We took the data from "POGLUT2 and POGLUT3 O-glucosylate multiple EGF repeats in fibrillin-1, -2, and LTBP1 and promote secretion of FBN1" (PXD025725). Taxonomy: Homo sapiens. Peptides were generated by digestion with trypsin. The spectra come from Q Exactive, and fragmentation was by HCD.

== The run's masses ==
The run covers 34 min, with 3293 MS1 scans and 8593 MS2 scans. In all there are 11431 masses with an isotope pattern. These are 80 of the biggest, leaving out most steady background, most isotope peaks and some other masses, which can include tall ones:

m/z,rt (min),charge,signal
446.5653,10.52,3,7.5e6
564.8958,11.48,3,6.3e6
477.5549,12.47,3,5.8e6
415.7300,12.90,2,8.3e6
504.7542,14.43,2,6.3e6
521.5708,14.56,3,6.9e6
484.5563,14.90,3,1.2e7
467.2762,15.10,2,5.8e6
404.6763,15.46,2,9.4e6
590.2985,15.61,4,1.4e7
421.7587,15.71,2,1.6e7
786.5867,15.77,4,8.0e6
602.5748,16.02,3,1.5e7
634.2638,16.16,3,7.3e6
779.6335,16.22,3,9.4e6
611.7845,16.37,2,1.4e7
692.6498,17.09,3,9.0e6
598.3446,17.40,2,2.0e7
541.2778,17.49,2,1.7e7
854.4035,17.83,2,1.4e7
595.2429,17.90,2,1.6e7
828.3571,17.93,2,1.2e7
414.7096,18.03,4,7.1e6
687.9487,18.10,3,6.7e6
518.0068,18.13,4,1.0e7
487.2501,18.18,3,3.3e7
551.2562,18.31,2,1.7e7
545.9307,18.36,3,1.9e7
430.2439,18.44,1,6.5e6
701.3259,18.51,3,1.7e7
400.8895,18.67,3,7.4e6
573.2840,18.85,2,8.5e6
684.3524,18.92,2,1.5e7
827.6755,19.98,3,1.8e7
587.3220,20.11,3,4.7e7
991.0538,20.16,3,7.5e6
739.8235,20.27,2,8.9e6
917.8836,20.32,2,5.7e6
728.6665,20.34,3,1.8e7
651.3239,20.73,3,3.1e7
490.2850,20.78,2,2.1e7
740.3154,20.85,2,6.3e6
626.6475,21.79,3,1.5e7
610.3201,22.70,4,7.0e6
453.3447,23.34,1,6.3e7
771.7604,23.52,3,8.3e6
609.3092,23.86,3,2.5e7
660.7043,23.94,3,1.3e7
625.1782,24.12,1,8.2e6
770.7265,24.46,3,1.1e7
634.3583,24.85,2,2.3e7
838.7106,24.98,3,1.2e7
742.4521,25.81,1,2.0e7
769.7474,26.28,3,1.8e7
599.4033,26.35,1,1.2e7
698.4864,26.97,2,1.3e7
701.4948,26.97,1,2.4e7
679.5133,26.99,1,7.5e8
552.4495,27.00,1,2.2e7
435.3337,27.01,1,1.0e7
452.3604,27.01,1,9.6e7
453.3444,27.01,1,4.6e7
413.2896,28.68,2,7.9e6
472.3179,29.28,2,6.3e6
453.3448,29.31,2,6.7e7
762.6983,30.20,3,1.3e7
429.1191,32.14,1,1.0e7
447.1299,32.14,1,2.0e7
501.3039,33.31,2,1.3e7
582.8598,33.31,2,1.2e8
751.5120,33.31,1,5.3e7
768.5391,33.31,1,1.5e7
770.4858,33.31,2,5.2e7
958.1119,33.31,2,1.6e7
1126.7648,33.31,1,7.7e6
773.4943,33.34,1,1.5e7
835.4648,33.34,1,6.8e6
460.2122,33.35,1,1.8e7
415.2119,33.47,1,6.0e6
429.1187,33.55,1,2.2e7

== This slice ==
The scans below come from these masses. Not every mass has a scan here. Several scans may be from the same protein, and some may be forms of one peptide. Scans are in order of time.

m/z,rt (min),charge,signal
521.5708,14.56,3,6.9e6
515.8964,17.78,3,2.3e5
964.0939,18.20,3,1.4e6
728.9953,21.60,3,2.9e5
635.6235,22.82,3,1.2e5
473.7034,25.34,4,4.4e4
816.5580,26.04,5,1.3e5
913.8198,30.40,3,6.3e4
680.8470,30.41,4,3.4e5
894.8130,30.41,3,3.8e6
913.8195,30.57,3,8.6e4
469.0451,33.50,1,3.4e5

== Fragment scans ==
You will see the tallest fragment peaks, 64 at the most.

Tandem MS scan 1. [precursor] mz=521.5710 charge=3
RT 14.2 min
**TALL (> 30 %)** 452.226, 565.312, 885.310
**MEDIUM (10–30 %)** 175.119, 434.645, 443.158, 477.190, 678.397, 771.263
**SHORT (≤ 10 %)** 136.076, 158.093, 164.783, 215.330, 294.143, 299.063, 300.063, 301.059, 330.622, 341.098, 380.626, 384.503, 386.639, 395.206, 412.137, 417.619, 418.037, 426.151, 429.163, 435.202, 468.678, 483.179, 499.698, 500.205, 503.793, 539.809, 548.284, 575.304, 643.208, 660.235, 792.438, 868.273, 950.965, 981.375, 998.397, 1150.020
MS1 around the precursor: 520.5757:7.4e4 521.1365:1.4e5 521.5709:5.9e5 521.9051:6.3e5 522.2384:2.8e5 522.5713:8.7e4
Plausible peptides:
- C(+57.02)QHGC(+57.02)QNIIGGYR (50%)
- C(+57.02)QHGC(+57.02)QNILGGYR (50%)
These differ only by I and L, which have the same mass.
Explained peaks, taking the likeliest candidate: 136.076 [Y immonium], 158.093 [y1-NH3], 175.119 [y1], 395.206 [y3], 426.151 [b3], 434.645 [b7-NH3²⁺], 435.202 [y4-NH3], 443.158 [b7²⁺], 452.226 [y4], 483.179 [b4], 499.698 [b8²⁺], 500.205 [b8²⁺ M+1], 548.284 [y5-NH3], 565.312 [y5], 643.208 [b5], 678.397 [y6], 771.263 [b6], 792.438 [y7], 868.273 [b7-NH3], 885.310 [b7], 981.375 [b8-NH3], 998.397 [b8]

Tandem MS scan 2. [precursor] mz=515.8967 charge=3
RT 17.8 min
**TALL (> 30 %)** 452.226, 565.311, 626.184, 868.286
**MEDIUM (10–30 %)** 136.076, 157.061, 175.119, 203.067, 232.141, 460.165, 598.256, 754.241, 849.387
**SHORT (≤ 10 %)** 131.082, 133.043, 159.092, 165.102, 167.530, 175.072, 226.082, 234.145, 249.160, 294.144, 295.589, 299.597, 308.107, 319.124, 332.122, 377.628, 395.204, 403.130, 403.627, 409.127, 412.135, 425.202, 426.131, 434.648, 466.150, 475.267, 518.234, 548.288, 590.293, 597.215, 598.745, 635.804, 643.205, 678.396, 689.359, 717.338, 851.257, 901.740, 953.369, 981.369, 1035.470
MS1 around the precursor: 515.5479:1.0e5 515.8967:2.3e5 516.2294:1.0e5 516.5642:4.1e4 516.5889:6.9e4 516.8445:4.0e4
Plausible peptides:
- C(+57.02)Q(-17.03)HGC(+57.02)QNIIGGYR (35%)
- C(+57.02)Q(-17.03)HGC(+57.02)QNILGGYR (35%)
These differ only by I and L, which have the same mass.
Explained peaks, taking the likeliest candidate: 133.043 [a1], 136.076 [Y immonium], 175.119 [y1], 377.628 [b6²⁺], 395.204 [y3], 409.127 [b3], 426.131 [b7-NH3²⁺], 434.648 [b7²⁺], 452.226 [y4], 460.165 [int(GC(+57.02)QN)], 466.150 [b4], 548.288 [y5-NH3], 565.311 [y5], 626.184 [b5], 678.396 [y6], 754.241 [b6], 851.257 [b7-NH3], 868.286 [b7], 953.369 [a8], 981.369 [b8]

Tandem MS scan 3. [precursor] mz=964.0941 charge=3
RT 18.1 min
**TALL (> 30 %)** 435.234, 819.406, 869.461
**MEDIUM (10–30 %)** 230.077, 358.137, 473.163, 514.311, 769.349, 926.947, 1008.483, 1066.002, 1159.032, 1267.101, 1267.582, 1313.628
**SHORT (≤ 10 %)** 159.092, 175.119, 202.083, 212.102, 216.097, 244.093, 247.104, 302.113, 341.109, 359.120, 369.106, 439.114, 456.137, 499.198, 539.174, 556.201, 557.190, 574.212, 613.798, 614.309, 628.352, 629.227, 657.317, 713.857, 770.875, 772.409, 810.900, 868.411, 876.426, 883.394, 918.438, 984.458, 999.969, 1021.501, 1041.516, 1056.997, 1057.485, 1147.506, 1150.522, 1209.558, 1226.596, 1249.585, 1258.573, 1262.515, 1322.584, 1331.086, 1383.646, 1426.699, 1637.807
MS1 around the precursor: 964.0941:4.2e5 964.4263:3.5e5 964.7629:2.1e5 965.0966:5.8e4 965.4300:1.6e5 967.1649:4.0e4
Plausible peptides:
- NDQDTWDYTNPNLSGQGDPGSNPNKR (99%)
Explained peaks: 159.092 [W immonium], 175.119 [y1], 202.083 [a2], 212.102 [int(NP)], 216.097 [int(TN)], 230.077 [b2], 244.093 [int(DQ)], 302.113 [int(WD)], 341.109 [b3-NH3], 358.137 [b3], 359.120 [int(DQD)], 435.234 [y8²⁺], 456.137 [b4-NH3], 473.163 [b4], 514.311 [y4], 556.201 [b5-H2O], 557.190 [b5-NH3], 574.212 [b5], 613.798 [y12²⁺], 628.352 [y5], 657.317 [y13²⁺], 713.857 [y14²⁺], 770.875 [y15²⁺], 772.409 [y7], 810.900 [y16-NH3²⁺], 819.406 [y16²⁺], 869.461 [y8], 876.426 [y17²⁺], 918.438 [y18-NH3²⁺], 926.947 [y18²⁺], 999.969 [y19-NH3²⁺], 1008.483 [y19²⁺], 1041.516 [y10], 1056.997 [y20-H2O²⁺], 1057.485 [y20-NH3²⁺], 1066.002 [y20²⁺], 1150.522 [y21-NH3²⁺], 1159.032 [y21²⁺], 1209.558 [y22²⁺], 1226.596 [y12], 1258.573 [y23-NH3²⁺], 1313.628 [y13], 1322.584 [y24-NH3²⁺], 1426.699 [y14], 1637.807 [y16]

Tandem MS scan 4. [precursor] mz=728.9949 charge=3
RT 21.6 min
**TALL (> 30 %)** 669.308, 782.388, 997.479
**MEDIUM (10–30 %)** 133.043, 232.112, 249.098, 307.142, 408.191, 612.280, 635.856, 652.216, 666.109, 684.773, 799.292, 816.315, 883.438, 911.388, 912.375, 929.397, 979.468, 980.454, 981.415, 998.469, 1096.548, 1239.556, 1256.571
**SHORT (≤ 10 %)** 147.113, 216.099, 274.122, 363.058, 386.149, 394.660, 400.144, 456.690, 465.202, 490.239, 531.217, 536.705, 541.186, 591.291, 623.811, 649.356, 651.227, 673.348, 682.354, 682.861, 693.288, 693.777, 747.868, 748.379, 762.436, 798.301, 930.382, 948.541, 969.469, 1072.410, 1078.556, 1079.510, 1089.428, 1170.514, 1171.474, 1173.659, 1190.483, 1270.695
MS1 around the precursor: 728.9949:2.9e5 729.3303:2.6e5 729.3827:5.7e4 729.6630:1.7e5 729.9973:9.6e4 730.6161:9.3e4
Plausible peptides:
- QHN(+0.98)C(+57.02)QFLC(+57.02)VNTIGGFTC(+57.02)K (95%)
Explained peaks: 133.043 [C(cam) immonium], 147.113 [y1], 216.099 [int(NT)], 249.098 [b2-NH3], 274.122 [int(LC(+57.02))], 307.142 [y2], 400.144 [b6-NH3²⁺], 408.191 [y3], 456.690 [b7-NH3²⁺], 465.202 [b7²⁺], 490.239 [y9-H2O²⁺], 536.705 [b8-NH3²⁺], 541.186 [b4], 612.280 [y5], 651.227 [b5-H2O], 652.216 [b5-NH3], 669.308 [y6], 693.288 [b11-H2O²⁺], 693.777 [b11-NH3²⁺], 782.388 [y7], 798.301 [b6-H2O], 799.292 [b6-NH3], 816.315 [b6], 883.438 [y8], 911.388 [b7-H2O], 912.375 [b7-NH3], 929.397 [b7], 979.468 [y9-H2O], 980.454 [y9-NH3], 997.479 [y9], 1072.410 [b8-NH3], 1078.556 [y10-H2O], 1079.510 [y10-NH3], 1089.428 [b8], 1096.548 [y10], 1171.474 [b9-NH3], 1239.556 [y11-NH3], 1256.571 [y11]

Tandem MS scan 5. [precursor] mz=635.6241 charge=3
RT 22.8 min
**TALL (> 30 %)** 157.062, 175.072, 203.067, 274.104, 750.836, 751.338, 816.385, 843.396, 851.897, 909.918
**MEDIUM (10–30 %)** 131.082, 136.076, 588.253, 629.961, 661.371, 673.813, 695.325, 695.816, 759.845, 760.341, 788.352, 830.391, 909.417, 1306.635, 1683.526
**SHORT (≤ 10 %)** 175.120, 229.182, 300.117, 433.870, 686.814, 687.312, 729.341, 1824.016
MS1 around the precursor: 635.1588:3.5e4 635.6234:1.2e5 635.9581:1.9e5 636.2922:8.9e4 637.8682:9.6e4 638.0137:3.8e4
Plausible peptides: no reliable match

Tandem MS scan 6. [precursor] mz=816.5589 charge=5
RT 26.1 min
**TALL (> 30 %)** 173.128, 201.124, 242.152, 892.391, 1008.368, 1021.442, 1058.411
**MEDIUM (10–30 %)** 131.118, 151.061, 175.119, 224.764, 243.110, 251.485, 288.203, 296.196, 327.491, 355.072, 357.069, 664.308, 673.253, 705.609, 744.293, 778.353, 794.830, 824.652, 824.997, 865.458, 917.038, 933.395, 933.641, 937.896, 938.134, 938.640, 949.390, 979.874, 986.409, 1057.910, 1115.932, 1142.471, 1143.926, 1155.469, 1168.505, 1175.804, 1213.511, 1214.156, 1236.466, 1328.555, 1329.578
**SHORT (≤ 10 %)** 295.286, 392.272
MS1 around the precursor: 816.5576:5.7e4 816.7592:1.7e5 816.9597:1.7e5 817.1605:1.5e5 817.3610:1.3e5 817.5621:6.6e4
Plausible peptides:
- LSLQNTAEIQHC(+57.02)LVNAGDVGC(+57.02)GVFEC(+57.02)FENNSC(+57.02)EIR with a potassium ion in place of a proton (+37.956 Da) (unlocalised) (40%)
Explained peaks: 173.128 [a2], 175.119 [y1], 201.124 [b2], 242.152 [int(LQ)], 243.110 [int(QN)], 288.203 [y2], 296.196 [b3-H2O], 664.308 [y5], 778.353 [y6], 892.391 [y7], 979.874 [y15²⁺], 1008.368 [y16²⁺], 1021.442 [y8], 1057.910 [y17²⁺], 1143.926 [y19²⁺], 1168.505 [y9], 1236.466 [y21²⁺], 1328.555 [y10]

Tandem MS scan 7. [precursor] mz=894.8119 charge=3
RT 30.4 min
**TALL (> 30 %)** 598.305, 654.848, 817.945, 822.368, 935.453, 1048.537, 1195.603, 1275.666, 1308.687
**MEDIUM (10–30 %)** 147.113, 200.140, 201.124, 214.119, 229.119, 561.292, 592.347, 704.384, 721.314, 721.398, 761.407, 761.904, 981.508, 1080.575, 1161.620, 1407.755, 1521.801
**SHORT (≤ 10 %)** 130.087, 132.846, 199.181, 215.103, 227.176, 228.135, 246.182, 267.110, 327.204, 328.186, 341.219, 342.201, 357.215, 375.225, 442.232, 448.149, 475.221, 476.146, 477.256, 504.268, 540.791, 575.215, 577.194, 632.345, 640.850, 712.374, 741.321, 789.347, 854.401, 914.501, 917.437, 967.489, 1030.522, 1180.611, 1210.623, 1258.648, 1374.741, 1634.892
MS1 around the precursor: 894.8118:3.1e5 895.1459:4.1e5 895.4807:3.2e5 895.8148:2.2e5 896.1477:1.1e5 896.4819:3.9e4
Plausible peptides:
- DLLLHEPYVDLVNLLLTC(+57.02)GEEVK (99%)
Explained peaks: 130.087 [y1-NH3], 147.113 [y1], 199.181 [int(LL-CO)], 200.140 [int(NL-CO)], 201.124 [a2], 214.119 [int(VN)], 215.103 [int(VD)], 227.176 [int(LL)], 228.135 [int(NL)], 229.119 [b2], 246.182 [y2], 267.110 [int(HE)], 327.204 [int(LVN)], 328.186 [int(VDL)], 341.219 [int(NLL)], 342.201 [b3], 357.215 [y3-H2O], 375.225 [y3], 442.232 [int(DLVN)], 448.149 [int(TC(+57.02)GE)], 475.221 [int(PYVD)], 476.146 [int(C(+57.02)GEE)], 504.268 [y4], 540.791 [b9²⁺], 561.292 [y5], 592.347 [b5], 598.305 [b10²⁺], 654.848 [b11²⁺], 704.384 [b12²⁺], 721.314 [y6], 761.407 [b13²⁺], 761.904 [b13²⁺ M+1], 817.945 [b14²⁺], 822.368 [y7], 917.437 [y8-H2O], 935.453 [y8], 981.508 [b8], 1030.522 [y9-H2O], 1048.537 [y9], 1080.575 [b9], 1161.620 [y10], 1195.603 [b10], 1258.648 [y11-NH3], 1275.666 [y11], 1308.687 [b11], 1374.741 [y12], 1407.755 [b12], 1521.801 [b13], 1634.892 [b14]

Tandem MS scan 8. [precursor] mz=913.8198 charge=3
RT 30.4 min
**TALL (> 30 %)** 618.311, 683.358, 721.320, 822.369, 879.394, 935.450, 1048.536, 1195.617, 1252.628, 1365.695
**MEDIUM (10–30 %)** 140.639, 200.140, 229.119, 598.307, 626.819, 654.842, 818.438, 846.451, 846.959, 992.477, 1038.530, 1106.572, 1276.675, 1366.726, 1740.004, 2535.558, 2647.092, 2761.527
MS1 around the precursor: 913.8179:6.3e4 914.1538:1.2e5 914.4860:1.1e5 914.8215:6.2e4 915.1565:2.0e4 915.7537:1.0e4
Plausible peptides:
- DLLLH(+57.02)EPYVDLVNLLLTC(+57.02)GEEVK (30%)
- DLLLHE(+57.02)PYVDLVNLLLTC(+57.02)GEEVK (5%)
The site of the modification is ambiguous.
Explained peaks, taking the likeliest candidate: 229.119 [b2], 626.819 [b10²⁺], 683.358 [b11²⁺], 721.320 [y6], 822.369 [y7], 846.451 [b14²⁺], 846.959 [b14²⁺ M+1], 935.450 [y8], 1038.530 [b8], 1048.536 [y9], 1252.628 [b10], 1365.695 [b11]

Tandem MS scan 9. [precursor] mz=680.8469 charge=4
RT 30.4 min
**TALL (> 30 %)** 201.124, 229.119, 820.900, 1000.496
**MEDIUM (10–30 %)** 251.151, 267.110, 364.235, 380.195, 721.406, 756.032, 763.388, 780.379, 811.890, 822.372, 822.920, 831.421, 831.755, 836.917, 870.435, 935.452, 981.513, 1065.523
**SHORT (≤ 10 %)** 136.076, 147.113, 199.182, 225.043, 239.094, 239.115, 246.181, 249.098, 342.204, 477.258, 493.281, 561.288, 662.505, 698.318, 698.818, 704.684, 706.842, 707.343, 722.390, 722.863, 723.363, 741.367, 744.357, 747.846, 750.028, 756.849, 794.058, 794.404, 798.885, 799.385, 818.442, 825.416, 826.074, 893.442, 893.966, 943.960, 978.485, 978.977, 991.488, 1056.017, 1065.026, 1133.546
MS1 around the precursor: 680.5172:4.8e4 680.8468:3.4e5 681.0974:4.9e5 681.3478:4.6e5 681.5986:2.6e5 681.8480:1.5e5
Plausible peptides: none found

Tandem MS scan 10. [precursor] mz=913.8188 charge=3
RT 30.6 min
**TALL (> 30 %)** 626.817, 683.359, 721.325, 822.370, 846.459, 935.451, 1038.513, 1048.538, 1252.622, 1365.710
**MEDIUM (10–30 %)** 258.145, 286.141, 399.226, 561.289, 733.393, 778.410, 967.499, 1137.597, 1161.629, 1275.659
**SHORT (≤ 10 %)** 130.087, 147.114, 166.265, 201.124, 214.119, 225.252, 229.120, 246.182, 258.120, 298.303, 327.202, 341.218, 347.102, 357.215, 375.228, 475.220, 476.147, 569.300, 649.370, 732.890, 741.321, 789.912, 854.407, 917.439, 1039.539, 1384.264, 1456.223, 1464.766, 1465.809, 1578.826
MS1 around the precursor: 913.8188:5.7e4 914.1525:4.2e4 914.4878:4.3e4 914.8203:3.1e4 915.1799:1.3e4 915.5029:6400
Plausible peptides:
- D(+57.02)LLLHEPYVDLVNLLLTC(+57.02)GEEVK (35%)
- (+57.02)-DLLLHEPYVDLVNLLLTC(+57.02)GEEVK (20%)
The site of the modification is ambiguous.
Explained peaks, taking the likeliest candidate: 130.087 [y1-NH3], 147.114 [y1], 201.124 [int(DL-CO)], 214.119 [int(VN)], 229.120 [int(DL)], 246.182 [y2], 258.145 [a2], 286.141 [b2], 327.202 [int(LVN)], 341.218 [int(NLL)], 347.102 [int(C(+57.02)GE)], 357.215 [y3-H2O], 375.228 [y3], 399.226 [b3], 475.220 [int(PYVD)], 476.147 [int(C(+57.02)GEE)], 561.289 [y5], 569.300 [b9²⁺], 626.817 [b10²⁺], 649.370 [b5], 683.359 [b11²⁺], 721.325 [y6], 732.890 [b12²⁺], 733.393 [b12²⁺ M+1], 778.410 [b6], 789.912 [b13²⁺], 822.370 [y7], 846.459 [b14²⁺], 917.439 [y8-H2O], 935.451 [y8], 1048.538 [y9], 1137.597 [b9], 1161.629 [y10], 1252.622 [b10], 1275.659 [y11], 1365.710 [b11], 1464.766 [b12], 1578.826 [b13]

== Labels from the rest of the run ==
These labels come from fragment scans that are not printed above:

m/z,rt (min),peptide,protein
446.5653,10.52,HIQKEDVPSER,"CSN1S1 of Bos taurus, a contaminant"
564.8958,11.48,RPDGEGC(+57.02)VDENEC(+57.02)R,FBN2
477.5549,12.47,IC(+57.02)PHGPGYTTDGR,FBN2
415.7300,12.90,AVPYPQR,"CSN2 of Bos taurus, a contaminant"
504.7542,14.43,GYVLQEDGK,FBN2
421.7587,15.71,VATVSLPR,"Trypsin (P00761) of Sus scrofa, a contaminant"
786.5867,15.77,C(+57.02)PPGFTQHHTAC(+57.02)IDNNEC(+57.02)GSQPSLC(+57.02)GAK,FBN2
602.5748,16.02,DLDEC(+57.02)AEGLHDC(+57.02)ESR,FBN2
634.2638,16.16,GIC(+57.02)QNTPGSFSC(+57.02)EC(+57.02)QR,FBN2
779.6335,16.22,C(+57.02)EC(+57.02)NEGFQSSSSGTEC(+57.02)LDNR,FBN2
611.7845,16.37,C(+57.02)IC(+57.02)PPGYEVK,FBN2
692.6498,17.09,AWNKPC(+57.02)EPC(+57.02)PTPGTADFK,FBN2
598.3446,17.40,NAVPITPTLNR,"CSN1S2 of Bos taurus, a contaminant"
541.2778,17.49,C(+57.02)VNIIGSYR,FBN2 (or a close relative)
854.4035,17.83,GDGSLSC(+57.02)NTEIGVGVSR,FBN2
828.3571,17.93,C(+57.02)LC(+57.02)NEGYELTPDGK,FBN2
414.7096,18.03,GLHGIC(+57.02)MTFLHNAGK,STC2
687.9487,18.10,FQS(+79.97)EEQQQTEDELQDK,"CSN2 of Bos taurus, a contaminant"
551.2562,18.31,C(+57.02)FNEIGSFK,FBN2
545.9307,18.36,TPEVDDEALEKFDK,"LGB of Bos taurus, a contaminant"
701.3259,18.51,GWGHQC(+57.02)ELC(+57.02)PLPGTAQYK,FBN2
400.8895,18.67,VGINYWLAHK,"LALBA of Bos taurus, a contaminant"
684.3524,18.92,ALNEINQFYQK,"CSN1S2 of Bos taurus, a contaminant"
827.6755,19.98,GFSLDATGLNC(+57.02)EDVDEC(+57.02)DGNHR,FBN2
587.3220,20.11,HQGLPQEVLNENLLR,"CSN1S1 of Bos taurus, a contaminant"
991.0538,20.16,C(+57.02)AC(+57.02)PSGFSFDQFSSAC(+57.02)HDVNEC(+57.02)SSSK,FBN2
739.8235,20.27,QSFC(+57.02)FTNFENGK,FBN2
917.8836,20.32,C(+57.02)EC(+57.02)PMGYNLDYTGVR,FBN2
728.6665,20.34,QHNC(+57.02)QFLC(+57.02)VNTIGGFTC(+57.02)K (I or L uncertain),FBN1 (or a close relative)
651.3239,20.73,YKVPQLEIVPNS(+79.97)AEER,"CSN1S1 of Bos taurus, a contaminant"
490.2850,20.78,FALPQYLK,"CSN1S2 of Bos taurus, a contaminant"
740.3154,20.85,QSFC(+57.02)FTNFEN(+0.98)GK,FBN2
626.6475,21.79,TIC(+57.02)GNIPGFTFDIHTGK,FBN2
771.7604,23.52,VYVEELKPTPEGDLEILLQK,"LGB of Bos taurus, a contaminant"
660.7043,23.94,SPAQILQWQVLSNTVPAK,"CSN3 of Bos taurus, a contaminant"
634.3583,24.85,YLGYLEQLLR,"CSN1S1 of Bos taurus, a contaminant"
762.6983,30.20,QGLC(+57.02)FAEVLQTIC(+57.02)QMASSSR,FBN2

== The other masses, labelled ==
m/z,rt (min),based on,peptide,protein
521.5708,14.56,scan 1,C(+57.02)QHGC(+57.02)QNIIGGYR (I or L uncertain),FBN1 (or a close relative)
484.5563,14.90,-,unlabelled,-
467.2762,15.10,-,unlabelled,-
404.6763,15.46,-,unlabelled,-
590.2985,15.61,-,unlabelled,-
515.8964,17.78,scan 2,C(+57.02)Q(-17.03)HGC(+57.02)QNIIGGYR (only a guess),"FBN1 (or a close relative), if the peptide is right"
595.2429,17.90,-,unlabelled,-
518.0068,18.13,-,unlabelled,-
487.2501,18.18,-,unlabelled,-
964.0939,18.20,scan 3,NDQDTWDYTNPNLSGQGDPGSNPNKR,HNRNPL
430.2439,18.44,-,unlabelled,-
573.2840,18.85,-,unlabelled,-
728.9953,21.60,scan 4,QHN(+0.98)C(+57.02)QFLC(+57.02)VNTIGGFTC(+57.02)K,FBN1 (or a close relative)
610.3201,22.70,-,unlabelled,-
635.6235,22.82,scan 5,unlabelled,-
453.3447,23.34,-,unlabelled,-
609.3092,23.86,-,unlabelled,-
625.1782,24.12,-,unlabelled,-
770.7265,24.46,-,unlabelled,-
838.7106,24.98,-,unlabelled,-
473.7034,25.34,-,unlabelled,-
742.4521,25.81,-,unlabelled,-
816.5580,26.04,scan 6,LSLQNTAEIQHC(+57.02)LVNAGDVGC(+57.02)GVFEC(+57.02)FENNSC(+57.02)EIR with a potassium ion in place of a proton (+37.956 Da) (unlocalised) (only a guess),"STC2, if the peptide is right"
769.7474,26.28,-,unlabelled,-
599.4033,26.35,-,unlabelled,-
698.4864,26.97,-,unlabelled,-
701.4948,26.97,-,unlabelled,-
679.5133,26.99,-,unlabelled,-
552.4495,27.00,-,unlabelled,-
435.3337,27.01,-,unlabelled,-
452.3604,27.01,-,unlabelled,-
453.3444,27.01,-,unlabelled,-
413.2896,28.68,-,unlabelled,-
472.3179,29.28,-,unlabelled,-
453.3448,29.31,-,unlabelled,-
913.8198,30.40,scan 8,DLLLH(+57.02)EPYVDLVNLLLTC(+57.02)GEEVK (only a guess),"STC2, if the peptide is right"
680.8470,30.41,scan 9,unlabelled,-
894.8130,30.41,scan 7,DLLLHEPYVDLVNLLLTC(+57.02)GEEVK,STC2
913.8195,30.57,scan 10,D(+57.02)LLLHEPYVDLVNLLLTC(+57.02)GEEVK (only a guess),"STC2, if the peptide is right"
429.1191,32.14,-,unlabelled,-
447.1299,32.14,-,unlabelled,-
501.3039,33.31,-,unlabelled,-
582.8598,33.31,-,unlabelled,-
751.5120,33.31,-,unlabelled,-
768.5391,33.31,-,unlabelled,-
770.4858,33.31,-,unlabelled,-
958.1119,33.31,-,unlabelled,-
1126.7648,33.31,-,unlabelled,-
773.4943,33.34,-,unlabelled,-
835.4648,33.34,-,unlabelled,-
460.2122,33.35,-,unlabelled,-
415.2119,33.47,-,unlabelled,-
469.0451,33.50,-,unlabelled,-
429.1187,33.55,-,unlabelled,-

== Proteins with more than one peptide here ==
- Scans 1 and 4: 2 peptides of Fibrillin-1 (FBN1, P35555). These scans cover residues 2493-2510 and 2577-2589 of its 2871 residues. Each could also come from a close relative. Scan 2 may belong here too.